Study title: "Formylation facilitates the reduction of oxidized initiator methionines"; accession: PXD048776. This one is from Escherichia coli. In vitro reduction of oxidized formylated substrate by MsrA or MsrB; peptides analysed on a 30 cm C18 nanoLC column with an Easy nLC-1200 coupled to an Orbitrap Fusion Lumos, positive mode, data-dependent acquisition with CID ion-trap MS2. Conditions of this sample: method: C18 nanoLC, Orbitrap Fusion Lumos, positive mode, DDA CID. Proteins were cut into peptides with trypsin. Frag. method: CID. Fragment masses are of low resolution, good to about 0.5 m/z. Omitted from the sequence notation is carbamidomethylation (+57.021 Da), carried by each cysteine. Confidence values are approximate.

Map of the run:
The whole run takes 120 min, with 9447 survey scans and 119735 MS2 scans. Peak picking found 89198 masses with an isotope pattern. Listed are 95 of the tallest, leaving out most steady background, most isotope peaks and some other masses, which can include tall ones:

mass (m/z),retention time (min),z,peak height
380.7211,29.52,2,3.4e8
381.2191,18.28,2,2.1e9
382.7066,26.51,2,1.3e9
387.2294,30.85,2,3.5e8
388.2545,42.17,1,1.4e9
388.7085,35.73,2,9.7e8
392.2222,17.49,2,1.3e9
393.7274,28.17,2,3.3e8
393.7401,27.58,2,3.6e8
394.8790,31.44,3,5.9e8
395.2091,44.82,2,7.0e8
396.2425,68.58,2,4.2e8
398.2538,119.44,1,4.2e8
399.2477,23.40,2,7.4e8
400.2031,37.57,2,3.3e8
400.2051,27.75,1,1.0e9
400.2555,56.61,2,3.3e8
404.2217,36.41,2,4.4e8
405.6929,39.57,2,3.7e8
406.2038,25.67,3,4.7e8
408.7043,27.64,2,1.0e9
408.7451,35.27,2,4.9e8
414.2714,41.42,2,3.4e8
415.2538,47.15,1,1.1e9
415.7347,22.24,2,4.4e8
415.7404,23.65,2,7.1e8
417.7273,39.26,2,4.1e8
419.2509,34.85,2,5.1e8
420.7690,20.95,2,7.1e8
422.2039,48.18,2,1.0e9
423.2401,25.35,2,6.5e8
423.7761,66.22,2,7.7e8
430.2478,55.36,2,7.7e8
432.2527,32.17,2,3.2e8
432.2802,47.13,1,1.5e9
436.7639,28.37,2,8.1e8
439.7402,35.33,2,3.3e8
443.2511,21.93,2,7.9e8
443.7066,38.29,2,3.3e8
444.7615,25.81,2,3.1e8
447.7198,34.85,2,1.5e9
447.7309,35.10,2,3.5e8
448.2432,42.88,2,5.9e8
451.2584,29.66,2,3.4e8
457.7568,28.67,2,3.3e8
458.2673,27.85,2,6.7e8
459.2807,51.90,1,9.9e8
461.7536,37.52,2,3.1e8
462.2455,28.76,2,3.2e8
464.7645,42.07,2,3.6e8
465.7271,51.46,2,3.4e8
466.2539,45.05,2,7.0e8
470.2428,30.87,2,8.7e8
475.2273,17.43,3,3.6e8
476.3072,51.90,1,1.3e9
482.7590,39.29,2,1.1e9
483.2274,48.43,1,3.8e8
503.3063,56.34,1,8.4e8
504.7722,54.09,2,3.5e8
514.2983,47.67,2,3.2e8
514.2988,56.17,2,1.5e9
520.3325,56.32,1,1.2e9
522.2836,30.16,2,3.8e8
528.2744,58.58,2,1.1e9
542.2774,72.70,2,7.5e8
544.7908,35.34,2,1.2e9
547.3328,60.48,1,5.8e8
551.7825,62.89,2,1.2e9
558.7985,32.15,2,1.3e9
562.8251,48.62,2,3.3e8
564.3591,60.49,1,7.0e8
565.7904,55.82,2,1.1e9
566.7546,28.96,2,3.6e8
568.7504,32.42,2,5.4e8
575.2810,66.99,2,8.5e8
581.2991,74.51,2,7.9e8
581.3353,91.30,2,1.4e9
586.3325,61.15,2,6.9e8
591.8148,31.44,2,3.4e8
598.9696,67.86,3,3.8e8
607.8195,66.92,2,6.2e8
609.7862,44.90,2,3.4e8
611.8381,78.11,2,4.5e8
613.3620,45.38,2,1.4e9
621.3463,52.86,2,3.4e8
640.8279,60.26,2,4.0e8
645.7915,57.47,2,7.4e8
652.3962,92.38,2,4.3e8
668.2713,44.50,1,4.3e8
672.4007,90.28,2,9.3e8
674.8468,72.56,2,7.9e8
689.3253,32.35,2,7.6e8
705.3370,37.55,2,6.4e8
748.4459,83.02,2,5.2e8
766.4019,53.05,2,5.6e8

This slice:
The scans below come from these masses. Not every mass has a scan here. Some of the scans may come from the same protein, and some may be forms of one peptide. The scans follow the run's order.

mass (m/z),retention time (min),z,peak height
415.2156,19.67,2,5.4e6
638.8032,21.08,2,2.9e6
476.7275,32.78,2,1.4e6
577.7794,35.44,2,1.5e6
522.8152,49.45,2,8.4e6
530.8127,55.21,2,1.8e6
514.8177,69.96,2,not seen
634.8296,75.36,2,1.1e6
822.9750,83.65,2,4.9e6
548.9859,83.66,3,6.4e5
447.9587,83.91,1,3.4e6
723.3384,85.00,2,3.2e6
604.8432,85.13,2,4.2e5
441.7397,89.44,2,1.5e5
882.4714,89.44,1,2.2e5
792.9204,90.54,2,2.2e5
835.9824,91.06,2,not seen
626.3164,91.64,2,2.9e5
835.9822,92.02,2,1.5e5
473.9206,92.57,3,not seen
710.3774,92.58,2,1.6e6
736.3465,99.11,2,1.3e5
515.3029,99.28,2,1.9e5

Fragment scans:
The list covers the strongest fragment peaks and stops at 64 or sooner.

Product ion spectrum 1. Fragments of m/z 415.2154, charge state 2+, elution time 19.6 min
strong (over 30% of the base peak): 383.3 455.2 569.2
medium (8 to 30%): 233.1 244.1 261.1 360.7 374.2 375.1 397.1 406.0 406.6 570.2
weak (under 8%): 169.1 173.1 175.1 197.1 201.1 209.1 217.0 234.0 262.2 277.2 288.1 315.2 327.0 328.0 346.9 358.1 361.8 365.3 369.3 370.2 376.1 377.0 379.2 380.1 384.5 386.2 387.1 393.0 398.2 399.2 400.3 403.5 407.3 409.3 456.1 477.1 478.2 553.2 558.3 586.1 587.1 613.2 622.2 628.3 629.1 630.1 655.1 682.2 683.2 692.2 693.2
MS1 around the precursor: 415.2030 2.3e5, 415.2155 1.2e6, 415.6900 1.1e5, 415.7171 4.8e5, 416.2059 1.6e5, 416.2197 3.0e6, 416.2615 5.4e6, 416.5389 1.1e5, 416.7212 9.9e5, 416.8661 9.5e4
Ranked matches:
1) M(ox)INPNPK	near certain
Protein: Fumarate reductase subunit D (frdD, P0A8Q4)
Matched peaks:
569.2 → y5
455.2 → y4
233.1 → a2
406.0 → precursor-H2O(2+)
261.1 → b2
375.1 → b3
570.2 → y5+i
244.1 → y2
456.1 → y4+i
682.2 → y6
376.1 → b3+i

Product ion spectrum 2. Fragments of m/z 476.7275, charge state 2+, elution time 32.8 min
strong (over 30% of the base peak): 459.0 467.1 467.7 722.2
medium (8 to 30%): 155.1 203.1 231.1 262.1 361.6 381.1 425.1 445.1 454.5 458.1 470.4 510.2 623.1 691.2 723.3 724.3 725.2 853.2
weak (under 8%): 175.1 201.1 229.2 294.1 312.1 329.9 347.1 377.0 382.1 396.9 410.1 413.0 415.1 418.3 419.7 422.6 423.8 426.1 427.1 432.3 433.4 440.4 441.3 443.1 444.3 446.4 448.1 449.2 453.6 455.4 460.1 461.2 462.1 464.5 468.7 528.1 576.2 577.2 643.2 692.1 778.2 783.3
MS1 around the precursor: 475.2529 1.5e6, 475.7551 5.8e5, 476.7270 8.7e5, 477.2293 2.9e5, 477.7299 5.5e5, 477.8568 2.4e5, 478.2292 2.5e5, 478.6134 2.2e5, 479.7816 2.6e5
Ranked matches:
1) VMVM(ox)VDDK	very likely
Protein: Glycine--tRNA ligase beta subunit (glyS, P00961)
Matched peaks:
722.2 → y6
467.7 → precursor-H2O(2+)
203.1 → a2
458.1 → y4-H2O
723.3 → y6+i
231.1 → b2
623.1 → y5
361.6 → y6(2+)
691.2 → b6
262.1 → y2
853.2 → y7
427.1 → y7(2+)
576.2 → b5
377.0 → y3
692.1 → b6+i
778.2 → a7

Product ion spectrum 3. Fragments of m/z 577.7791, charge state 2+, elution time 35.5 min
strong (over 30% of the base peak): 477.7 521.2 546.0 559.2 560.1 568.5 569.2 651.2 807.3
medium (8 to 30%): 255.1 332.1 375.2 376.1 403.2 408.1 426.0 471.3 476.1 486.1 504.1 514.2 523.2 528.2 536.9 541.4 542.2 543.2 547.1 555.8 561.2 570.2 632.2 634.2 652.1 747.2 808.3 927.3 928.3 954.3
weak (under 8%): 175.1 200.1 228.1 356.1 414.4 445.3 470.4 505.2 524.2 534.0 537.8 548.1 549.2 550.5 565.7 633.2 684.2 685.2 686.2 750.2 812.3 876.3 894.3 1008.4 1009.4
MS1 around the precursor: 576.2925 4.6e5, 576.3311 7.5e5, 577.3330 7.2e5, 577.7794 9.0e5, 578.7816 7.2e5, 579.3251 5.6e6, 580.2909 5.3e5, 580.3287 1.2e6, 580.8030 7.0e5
Ranked matches:
1) LSM(ox)GVQDFNK	near certain
Protein: Oxygen-independent coproporphyrinogen III oxidase (hemN, P32131)
Matched peaks:
477.7 → y8(2+)
568.5 → precursor-H2O(2+)
807.3 → y7
651.2 → y5
521.2 → y9(2+)
376.1 → y6(2+)
523.2 → y4
808.3 → y7+i
504.1 → b5
954.3 → y8
408.1 → y3
486.1 → b5-H2O
747.2 → b7
652.1 → y5+i
632.2 → b6
476.1 → a5
634.2 → y5-NH3
750.2 → y6
524.2 → y4+i
1008.4 → b9
894.3 → b8
876.3 → b8-H2O

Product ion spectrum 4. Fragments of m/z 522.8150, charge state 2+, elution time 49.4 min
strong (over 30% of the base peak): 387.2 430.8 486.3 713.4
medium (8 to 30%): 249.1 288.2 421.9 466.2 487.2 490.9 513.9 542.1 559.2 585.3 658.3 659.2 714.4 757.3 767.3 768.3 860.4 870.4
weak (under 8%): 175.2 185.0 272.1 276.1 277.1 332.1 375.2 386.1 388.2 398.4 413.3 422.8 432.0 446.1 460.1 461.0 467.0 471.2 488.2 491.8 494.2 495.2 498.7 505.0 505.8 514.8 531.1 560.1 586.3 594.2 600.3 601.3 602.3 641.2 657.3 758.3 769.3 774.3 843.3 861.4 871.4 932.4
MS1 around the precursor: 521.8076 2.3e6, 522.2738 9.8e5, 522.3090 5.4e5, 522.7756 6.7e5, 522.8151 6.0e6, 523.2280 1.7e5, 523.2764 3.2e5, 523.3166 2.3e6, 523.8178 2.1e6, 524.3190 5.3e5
Ranked matches:
1) LAM(ox)QVVVLR	near certain
Protein: Glycine--tRNA ligase beta subunit (glyS, P00961)
Matched peaks:
430.8 → y7(2+)
486.3 → y4
387.2 → y3
713.4 → y6
658.3 → b6
559.2 → b5
585.3 → y5
513.9 → precursor-H2O(2+)
860.4 → y7
466.2 → y8(2+)
288.2 → y2
487.2 → y4+i
542.1 → b5-NH3
757.3 → b7
659.2 → b6+i
870.4 → b8
714.4 → y6+i
460.1 → b4
586.3 → y5+i
175.2 → y1
560.1 → b5+i
641.2 → b6-NH3
871.4 → b8+i
861.4 → y7+i
758.3 → b7+i
388.2 → y3+i
332.1 → b3
185.0 → b2
843.3 → y7-NH3

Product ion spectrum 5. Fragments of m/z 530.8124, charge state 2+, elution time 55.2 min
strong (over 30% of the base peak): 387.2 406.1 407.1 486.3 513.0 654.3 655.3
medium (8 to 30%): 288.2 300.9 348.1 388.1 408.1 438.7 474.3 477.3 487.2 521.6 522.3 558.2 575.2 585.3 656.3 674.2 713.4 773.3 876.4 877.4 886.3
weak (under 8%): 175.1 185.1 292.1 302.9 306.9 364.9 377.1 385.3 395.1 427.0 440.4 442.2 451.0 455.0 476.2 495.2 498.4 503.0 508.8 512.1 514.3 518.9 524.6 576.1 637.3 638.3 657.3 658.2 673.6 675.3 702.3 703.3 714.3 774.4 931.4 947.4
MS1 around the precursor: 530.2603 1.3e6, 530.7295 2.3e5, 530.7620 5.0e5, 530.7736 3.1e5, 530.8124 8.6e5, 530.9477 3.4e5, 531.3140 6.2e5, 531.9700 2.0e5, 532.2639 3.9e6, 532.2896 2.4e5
Against scan 4, this peptide measures about 15.99 Da heavier. Shared peaks include scan 4's b2, y1, y2, y3, y4, y5 and y6. Shifted by that mass: that scan's b3 to 348.1, b4 to 476.2, b5 to 575.2, b6 to 674.2, b7 to 773.3.
Ranked matches:
1) LAM(diox)QVVVLR	very likely
Protein: Glycine--tRNA ligase beta subunit (glyS, P00961)
Matched peaks:
486.3 → y4
387.2 → y3
521.6 → precursor-H2O(2+)
876.4 → y7
438.7 → y7(2+)
575.2 → b5
674.2 → b6
713.4 → y6
585.3 → y5
288.2 → y2
474.3 → y8(2+)
773.3 → b7
348.1 → b3
886.3 → b8
487.2 → y4+i
558.2 → b5-NH3
388.1 → y3+i
877.4 → y7+i
947.4 → y8
576.1 → b5+i
714.3 → y6+i
175.1 → y1
476.2 → b4
675.3 → b6+i
185.1 → b2
774.4 → b7+i

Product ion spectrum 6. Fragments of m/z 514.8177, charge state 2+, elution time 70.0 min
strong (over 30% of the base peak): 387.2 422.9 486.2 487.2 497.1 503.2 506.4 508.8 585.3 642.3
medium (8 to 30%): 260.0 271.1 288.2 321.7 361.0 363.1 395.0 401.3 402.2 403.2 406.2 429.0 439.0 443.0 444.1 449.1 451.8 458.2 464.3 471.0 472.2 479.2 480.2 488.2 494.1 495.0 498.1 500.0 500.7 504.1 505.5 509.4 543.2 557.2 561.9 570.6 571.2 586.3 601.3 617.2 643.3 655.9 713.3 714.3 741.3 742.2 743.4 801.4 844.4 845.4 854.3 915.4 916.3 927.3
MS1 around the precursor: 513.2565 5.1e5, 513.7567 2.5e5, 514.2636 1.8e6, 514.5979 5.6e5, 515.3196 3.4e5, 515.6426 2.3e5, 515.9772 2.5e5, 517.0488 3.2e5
Against scan 4, the neutral mass is about 15.99 Da lighter. The peaks in common include that scan's y2, y3, y4, y5 and y6. Shifted by that mass: that scan's b4 to 444.1, b5 to 543.2, b6 to 642.3, b7 to 741.3, b8 to 854.3.
Ranked matches:
1) LAMQVVVLR	near certain
Protein: Glycine--tRNA ligase beta subunit (glyS, P00961)
Matched peaks:
422.9 → y7(2+)
642.3 → b6
486.2 → y4
585.3 → y5
387.2 → y3
713.3 → y6
844.4 → y7
288.2 → y2
543.2 → b5
643.3 → b6+i
444.1 → b4
741.3 → b7
586.3 → y5+i
915.4 → y8
458.2 → y8(2+)
854.3 → b8
271.1 → y2-NH3

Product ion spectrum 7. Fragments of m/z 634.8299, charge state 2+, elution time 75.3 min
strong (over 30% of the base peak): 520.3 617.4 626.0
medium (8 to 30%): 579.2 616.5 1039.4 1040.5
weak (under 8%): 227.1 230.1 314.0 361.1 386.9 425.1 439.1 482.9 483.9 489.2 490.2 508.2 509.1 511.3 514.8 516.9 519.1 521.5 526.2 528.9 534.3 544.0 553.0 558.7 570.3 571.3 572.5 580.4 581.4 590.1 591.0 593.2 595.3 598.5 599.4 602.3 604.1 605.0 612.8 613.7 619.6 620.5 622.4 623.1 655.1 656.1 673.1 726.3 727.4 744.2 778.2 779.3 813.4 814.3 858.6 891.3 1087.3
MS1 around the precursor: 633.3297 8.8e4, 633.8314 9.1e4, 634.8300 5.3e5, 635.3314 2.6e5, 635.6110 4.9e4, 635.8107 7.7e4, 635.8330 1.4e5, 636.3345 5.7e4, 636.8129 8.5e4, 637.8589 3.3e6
Ranked matches:
1) QTPESFAFTLK	near certain
Protein: Oxygen-independent coproporphyrinogen III oxidase (hemN, P32131)
Matched peaks:
626.0 → precursor-H2O(2+)
520.3 → y9(2+)
1039.4 → y9
579.2 → y5
1040.5 → y9+i
508.2 → y4
744.2 → b7-NH3
726.3 → y6
361.1 → y3
813.4 → y7
580.4 → y5+i
891.3 → b8-NH3
439.1 → b4-NH3
230.1 → b2
509.1 → y4+i
814.3 → y7+i
727.4 → y6+i

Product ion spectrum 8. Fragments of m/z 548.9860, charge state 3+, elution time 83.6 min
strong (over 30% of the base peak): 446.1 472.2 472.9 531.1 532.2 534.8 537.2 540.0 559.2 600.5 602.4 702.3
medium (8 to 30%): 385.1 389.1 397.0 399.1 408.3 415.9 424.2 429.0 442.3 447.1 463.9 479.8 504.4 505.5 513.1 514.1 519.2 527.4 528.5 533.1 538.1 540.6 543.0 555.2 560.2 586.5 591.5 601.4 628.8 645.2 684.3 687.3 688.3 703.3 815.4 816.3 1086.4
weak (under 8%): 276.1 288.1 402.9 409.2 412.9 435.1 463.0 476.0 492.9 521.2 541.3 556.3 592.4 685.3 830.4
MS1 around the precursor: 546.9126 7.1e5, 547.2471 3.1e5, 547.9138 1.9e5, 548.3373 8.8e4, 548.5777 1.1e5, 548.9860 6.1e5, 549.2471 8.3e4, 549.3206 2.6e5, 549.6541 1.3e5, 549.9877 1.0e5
Ranked matches:
1) LQTVLFQQQLGTLR	near certain
Protein: Glycine--tRNA ligase beta subunit (glyS, P00961)
Matched peaks:
600.5 → b10(2+)
446.1 → y4
472.2 → y8(2+)
702.3 → b6 or y12(2+)
559.2 → y5
602.4 → y10(2+)
534.8 → b9-H2O(2+)
447.1 → y4+i
815.4 → y7
442.3 → b4
687.3 → y6
555.2 → b5
408.3 → y7(2+)
389.1 → y3
628.8 → b11(2+)
479.8 → b8(2+)
543.0 → precursor-H2O(3+)
560.2 → y5+i
424.2 → b4-H2O
1086.4 → b9
816.3 → y7+i
415.9 → b7(2+)
684.3 → b6-H2O
688.3 → y6+i
556.3 → b5+i
830.4 → b7
288.1 → y2
541.3 → y5-H2O

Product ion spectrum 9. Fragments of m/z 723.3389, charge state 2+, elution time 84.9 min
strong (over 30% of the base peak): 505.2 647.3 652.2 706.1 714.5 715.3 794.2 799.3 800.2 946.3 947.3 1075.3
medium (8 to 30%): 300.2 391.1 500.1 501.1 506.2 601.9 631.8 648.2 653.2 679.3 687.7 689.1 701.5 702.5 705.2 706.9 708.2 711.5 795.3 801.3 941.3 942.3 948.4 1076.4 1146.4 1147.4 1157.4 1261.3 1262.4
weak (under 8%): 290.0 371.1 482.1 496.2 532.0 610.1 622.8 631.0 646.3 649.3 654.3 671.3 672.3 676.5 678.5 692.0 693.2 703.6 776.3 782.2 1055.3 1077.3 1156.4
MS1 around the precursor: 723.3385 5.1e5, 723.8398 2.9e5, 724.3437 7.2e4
Ranked matches:
1) LADAEFFFNTDR	near certain
Protein: Glycine--tRNA ligase beta subunit (glyS, P00961)
Matched peaks:
714.5 → precursor-H2O(2+)
946.3 → y7
799.3 → y6
652.2 → y5
947.3 → y7+i
800.2 → y6+i
505.2 → y4
794.2 → b7
647.3 → b6
1075.3 → y8
500.1 → b5
653.2 → y5+i
1076.4 → y8+i
795.3 → b7+i
941.3 → b8
1261.3 → y10
506.2 → y4+i
501.1 → b5+i
391.1 → y3
300.2 → b3
1146.4 → y9
776.3 → b7-H2O
1156.4 → b10
371.1 → b4
782.2 → y6-NH3
1055.3 → b9
482.1 → b5-H2O
290.0 → y2

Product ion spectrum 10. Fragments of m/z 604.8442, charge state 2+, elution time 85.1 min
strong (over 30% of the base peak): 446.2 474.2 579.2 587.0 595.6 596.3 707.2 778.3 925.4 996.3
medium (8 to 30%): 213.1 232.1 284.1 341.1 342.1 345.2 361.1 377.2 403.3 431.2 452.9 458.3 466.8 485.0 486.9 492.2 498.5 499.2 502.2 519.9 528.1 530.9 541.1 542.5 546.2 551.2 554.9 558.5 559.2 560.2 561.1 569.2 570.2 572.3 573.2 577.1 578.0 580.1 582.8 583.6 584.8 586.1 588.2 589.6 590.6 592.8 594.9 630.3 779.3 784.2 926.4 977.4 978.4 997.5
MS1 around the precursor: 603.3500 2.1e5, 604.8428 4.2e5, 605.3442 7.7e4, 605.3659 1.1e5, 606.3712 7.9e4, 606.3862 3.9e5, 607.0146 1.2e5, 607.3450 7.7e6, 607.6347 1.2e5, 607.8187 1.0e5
Ranked matches:
1) VLAFAQSFIGR	near certain
Protein: Fumarate reductase subunit D (frdD, P0A8Q4)
Matched peaks:
474.2 → y4-H2O
996.3 → y9
778.3 → y7
595.6 → precursor-H2O(2+)
925.4 → y8
707.2 → y6
579.2 → y5
502.2 → b5
977.4 → b9
492.2 → y4
997.5 → y9+i
213.1 → b2
779.3 → y7+i
232.1 → y2
284.1 → b3
926.4 → y8+i
630.3 → b6
580.1 → y5+i
431.2 → b4
345.2 → y3

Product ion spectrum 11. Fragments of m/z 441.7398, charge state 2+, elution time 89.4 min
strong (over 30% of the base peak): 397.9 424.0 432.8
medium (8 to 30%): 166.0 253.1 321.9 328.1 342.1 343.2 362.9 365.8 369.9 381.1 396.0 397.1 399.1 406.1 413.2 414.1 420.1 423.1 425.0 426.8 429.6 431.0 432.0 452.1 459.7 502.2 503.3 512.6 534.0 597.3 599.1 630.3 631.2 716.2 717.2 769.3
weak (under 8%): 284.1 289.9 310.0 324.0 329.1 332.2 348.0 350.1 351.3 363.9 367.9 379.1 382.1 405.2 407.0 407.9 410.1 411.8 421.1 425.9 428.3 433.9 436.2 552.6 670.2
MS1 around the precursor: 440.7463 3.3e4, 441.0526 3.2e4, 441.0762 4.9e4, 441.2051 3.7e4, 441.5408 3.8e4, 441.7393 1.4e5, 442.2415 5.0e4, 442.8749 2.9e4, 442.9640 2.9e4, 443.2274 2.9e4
Relative to scan 10, this peptide measures about 326.21 Da lighter. Recurring here: that scan's b3, b5 and b6. Shifted by that mass: that scan's y4 to 166.0 (y1 here), y5 to 253.1 (y2 here), y6 to 381.1 (y3 here), y7 to 452.1 (y4 here), y8 to 599.1 (y5 here).
Ranked matches:
1) VLAFAQSF	near certain
Protein: Fumarate reductase subunit D (frdD, P0A8Q4)
Matched peaks:
432.8 → precursor-H2O(2+)
630.3 → b6
717.2 → b7
253.1 → y2
166.0 → y1
452.1 → y4
381.1 → y3
502.2 → b5
413.2 → b4-H2O
631.2 → b6+i
599.1 → y5
284.1 → b3
670.2 → y6

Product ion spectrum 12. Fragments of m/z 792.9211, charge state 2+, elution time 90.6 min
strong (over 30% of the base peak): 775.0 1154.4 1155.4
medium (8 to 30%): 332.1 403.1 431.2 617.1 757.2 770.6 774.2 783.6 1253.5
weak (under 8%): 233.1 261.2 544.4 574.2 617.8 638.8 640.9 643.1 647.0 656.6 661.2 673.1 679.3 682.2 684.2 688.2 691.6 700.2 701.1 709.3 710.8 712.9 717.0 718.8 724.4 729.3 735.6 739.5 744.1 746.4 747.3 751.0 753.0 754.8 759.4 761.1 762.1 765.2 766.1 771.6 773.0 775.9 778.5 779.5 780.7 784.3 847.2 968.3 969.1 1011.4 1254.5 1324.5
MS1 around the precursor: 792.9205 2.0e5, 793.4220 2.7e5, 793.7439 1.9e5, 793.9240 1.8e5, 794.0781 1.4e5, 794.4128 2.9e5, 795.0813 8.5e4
Ranked matches:
1) FLAVPAEALVYTM(diox)K	long shot
Protein: Glycine--tRNA ligase beta subunit (glyS, P00961), if the peptide is right
Matched peaks:
1154.4 → y10
1155.4 → y10+i
783.6 → precursor-H2O(2+)
431.2 → b4
403.1 → a4
332.1 → b3
1253.5 → y11
574.2 → y4
1324.5 → y12
1011.4 → b10
261.2 → b2
233.1 → a2
673.1 → y5
1254.5 → y11+i

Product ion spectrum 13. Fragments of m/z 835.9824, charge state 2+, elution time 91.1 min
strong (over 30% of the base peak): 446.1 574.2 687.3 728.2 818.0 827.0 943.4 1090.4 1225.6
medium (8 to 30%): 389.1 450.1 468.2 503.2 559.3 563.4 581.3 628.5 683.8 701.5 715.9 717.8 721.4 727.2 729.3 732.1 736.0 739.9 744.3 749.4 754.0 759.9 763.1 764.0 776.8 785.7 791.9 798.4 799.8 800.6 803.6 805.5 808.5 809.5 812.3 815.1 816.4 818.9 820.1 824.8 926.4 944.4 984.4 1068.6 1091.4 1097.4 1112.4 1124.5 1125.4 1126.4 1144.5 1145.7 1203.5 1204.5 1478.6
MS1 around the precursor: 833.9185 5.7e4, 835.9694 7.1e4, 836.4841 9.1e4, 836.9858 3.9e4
Relative to scan 8, the neutral mass is about 26.01 Da heavier. Shared peaks include scan 8's y3, y4, y5 and y6. Moved by the same mass: scan 8's b4 to 468.2, b5 to 581.3, b9 to 1112.4.
Ranked matches:
1) (+26)-LQTVLFQQQLGTLR	very likely
Protein: Glycine--tRNA ligase beta subunit (glyS, P00961)
Matched peaks:
827.0 → precursor-H2O(2+)
687.3 → y6
1225.6 → b10
728.2 → b6
446.1 → y4
1090.4 → y9
943.4 → y8
1203.5 → y10
581.3 → b5
559.3 → y5
1091.4 → y9+i
926.4 → y8-NH3
984.4 → b8
450.1 → b4-H2O
389.1 → y3
1112.4 → b9
1478.6 → b13-H2O
1204.5 → y10+i
944.4 → y8+i
468.2 → b4

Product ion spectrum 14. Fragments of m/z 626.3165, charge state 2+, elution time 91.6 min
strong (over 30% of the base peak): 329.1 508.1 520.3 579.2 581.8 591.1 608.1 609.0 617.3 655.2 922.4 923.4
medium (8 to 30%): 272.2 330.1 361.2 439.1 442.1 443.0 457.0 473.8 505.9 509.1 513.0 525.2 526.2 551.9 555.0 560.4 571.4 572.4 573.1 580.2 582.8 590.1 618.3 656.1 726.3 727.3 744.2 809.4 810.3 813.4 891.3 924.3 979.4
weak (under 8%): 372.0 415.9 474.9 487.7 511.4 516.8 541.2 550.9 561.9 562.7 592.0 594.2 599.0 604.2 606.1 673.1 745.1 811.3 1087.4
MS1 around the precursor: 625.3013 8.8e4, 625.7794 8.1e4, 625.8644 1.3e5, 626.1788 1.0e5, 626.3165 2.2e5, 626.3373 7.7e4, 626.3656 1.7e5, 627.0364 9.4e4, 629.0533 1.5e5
Against scan 7, the neutral mass is about 17.03 Da lighter. The peaks in common include scan 7's y3, y4, y5, y6, y7 and y9(2+).
Ranked matches:
1) (pyro)-QTPESFAFTLK	near certain
Protein: Oxygen-independent coproporphyrinogen III oxidase (hemN, P32131)
Matched peaks:
520.3 → y9(2+)
617.3 → precursor-H2O(2+)
579.2 → y5
655.2 → b6-H2O
508.1 → y4
744.2 → b7
726.3 → y6
580.2 → y5+i
891.3 → b8
813.4 → y7
439.1 → b4
361.2 → y3
727.3 → y6+i
511.4 → y9-H2O(2+)
561.9 → y10-H2O(2+)
745.1 → b7+i
1087.4 → b10-H2O
673.1 → b6

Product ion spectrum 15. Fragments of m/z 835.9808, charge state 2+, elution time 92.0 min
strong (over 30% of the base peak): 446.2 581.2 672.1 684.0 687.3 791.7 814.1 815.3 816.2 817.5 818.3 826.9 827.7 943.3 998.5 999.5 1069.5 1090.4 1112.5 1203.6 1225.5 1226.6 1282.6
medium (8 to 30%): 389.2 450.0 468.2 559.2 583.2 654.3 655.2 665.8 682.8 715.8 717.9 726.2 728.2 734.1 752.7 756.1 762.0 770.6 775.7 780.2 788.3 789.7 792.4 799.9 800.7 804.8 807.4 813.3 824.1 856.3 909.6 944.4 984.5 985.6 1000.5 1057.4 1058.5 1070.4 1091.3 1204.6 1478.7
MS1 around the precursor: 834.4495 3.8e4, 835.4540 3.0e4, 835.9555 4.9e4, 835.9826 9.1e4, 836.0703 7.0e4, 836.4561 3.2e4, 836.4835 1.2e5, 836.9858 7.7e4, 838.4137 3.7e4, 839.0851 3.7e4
The same precursor as scan 13. Shared peaks include scan 13's b10, y3, y4, y5, y6, y8, y9 and y10.
Ranked matches:
1) (+26)-LQTVLFQQQLGTLR	very likely
Protein: Glycine--tRNA ligase beta subunit (glyS, P00961)
Matched peaks:
826.9 → precursor-H2O(2+)
446.2 → y4
1225.5 → b10
1203.6 → y10
581.2 → b5
943.3 → y8
1090.4 → y9
815.3 → y7
1282.6 → b11
1112.5 → b9
1226.6 → b10+i
687.3 → y6
1091.3 → y9+i
728.2 → b6
559.2 → y5
856.3 → b7
1478.7 → b13-H2O
1204.6 → y10+i
984.5 → b8
944.4 → y8+i
389.2 → y3
450.0 → b4-H2O
468.2 → b4

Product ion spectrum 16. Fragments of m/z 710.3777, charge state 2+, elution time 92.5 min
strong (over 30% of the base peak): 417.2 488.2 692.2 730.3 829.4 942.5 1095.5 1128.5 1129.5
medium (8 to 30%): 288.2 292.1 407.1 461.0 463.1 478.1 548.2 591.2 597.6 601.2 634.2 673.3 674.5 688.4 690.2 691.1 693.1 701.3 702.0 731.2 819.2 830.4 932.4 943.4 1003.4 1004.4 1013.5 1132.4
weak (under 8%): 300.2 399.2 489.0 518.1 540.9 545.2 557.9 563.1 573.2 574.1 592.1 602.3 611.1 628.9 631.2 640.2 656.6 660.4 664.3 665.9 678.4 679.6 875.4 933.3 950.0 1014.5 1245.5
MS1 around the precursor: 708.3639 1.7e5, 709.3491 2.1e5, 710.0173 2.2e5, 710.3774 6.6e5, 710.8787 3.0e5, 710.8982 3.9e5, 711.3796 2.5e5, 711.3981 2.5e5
Ranked matches:
1) YQDALVELAELR	near certain
Protein: Glycine--tRNA ligase beta subunit (glyS, P00961)
Matched peaks:
829.4 → y7
730.3 → y6
1128.5 → y10
942.5 → y8
488.2 → y4
417.2 → y3
1129.5 → y10+i
601.2 → y5
690.2 → b6
591.2 → b5
1003.4 → b9
701.3 → precursor-H2O(2+)
830.4 → y7+i
1013.5 → y9
292.1 → b2
932.4 → b8
819.2 → b7
731.2 → y6+i
1132.4 → b10
288.2 → y2
407.1 → b3
943.4 → y8+i
1004.4 → b9+i
478.1 → b4
691.1 → b6+i
461.0 → b4-NH3
399.2 → y3-H2O
563.1 → a5
1245.5 → b11
592.1 → b5+i
573.2 → b5-H2O
628.9 → y11(2+)
933.3 → b8+i
602.3 → y5+i
1014.5 → y9+i
489.0 → y4+i

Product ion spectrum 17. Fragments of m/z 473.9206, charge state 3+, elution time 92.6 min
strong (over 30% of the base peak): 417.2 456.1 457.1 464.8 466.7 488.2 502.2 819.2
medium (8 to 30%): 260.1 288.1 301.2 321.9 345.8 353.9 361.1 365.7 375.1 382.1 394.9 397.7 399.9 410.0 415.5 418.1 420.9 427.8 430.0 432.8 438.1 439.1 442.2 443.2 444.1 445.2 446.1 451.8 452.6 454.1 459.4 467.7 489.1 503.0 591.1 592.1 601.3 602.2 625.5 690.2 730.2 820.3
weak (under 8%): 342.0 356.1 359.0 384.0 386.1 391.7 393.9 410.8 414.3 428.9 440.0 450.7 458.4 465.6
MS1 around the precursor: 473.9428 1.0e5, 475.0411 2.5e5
The same neutral mass as scan 16, at another charge and at about the same time. Recurring here: scan 16's b5, b6, b7, y2, y3, y4, y5 and y6.
Ranked matches:
1) YQDALVELAELR	near certain
Protein: Glycine--tRNA ligase beta subunit (glyS, P00961)
Matched peaks:
488.2 → y4
466.7 → b8(2+)
502.2 → b9(2+)
417.2 → y3
819.2 → b7
410.0 → b7(2+)
489.1 → y4+i
601.3 → y5
690.2 → b6
820.3 → b7+i
591.1 → b5
288.1 → y2
365.7 → y6(2+)
345.8 → b6(2+)
730.2 → y6
602.2 → y5+i
592.1 → b5+i

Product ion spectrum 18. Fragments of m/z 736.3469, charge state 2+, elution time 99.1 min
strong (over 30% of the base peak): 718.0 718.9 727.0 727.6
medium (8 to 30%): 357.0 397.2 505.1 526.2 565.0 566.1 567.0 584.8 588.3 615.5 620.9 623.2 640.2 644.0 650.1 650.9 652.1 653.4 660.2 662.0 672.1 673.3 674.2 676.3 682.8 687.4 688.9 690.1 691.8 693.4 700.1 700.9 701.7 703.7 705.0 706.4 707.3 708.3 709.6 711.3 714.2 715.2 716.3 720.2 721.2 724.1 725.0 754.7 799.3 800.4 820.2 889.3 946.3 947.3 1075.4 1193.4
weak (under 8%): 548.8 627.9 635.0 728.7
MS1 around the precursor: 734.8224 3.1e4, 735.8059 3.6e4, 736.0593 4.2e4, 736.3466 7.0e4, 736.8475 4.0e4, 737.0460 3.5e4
Ranked matches:
1) (+26)-LADAEFFFNTDR	toss-up
Protein: Glycine--tRNA ligase beta subunit (glyS, P00961), if the peptide is right
Matched peaks:
727.6 → precursor-H2O(2+)
673.3 → b6
799.3 → y6
526.2 → b5
946.3 → y7
1075.4 → y8
505.1 → y4
674.2 → b6+i
820.2 → b7
397.2 → b4
800.4 → y6+i
947.3 → y7+i

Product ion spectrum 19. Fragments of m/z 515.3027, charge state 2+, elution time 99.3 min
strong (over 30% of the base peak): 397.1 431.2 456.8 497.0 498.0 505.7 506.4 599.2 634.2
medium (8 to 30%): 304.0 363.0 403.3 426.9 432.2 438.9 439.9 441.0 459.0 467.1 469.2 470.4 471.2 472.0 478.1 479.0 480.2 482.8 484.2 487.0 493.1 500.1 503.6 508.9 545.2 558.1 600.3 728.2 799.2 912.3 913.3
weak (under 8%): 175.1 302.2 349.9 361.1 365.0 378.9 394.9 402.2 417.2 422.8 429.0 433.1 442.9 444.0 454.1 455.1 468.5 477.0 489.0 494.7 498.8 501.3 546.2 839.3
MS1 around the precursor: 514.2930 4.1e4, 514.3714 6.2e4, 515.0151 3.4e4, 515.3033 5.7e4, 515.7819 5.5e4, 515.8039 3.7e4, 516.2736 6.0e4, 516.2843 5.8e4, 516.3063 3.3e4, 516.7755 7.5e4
Ranked matches:
1) FLAVPAEALV	very likely
Protein: Glycine--tRNA ligase beta subunit (glyS, P00961)
Matched peaks:
506.4 → precursor-H2O(2+)
599.2 → y6
431.2 → y4 or b4
912.3 → b9
403.3 → a4
799.2 → b8
600.3 → y6+i
728.2 → b7
484.2 → y5-H2O
913.3 → b9+i
302.2 → y3

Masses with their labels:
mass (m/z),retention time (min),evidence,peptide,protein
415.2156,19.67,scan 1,M(ox)INPNPK,frdD
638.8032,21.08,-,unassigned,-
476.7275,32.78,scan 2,VMVM(ox)VDDK,glyS
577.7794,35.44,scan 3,LSM(ox)GVQDFNK,hemN
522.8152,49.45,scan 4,LAM(ox)QVVVLR,glyS
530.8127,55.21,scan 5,LAM(diox)QVVVLR,glyS
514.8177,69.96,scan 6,LAMQVVVLR,glyS
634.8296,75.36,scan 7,QTPESFAFTLK,hemN
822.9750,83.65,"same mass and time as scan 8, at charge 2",LQTVLFQQQLGTLR,glyS
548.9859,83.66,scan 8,LQTVLFQQQLGTLR,glyS
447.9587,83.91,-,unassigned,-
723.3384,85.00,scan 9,LADAEFFFNTDR,glyS
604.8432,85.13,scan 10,VLAFAQSFIGR,frdD
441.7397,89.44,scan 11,VLAFAQSF,frdD
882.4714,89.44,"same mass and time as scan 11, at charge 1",VLAFAQSF,frdD
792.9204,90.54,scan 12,FLAVPAEALVYTM(diox)K (only a guess),"glyS, if the peptide is right"
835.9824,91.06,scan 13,(+26)-LQTVLFQQQLGTLR,glyS
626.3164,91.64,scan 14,(pyro)-QTPESFAFTLK,hemN
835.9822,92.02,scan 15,(+26)-LQTVLFQQQLGTLR,glyS
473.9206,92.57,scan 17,YQDALVELAELR,glyS
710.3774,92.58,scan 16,YQDALVELAELR,glyS
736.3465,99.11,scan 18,(+26)-LADAEFFFNTDR (only a guess),"glyS, if the peptide is right"
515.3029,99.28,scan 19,FLAVPAEALV,glyS

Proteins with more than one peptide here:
- Scans 1, 10 and 11: 3 peptides of Fumarate reductase subunit D (frdD, P0A8Q4). These scans cover residues 1-7 and 55-65 of its 119 residues.
- Scans 2, 4, 5, 6, 8, 9, 13, 15, 16, 17 and 19: 6 peptides of Glycine--tRNA ligase beta subunit (glyS, P00961). These scans cover residues 269-278, 327-338, 349-362, 614-622, 634-645 and 655-662 of its 689 residues. Scans 12 and 18 may belong here too.
- Scans 3, 7 and 14: 2 peptides of Oxygen-independent coproporphyrinogen III oxidase (hemN, P32131). These scans cover residues 167-176 and 217-227 of its 457 residues.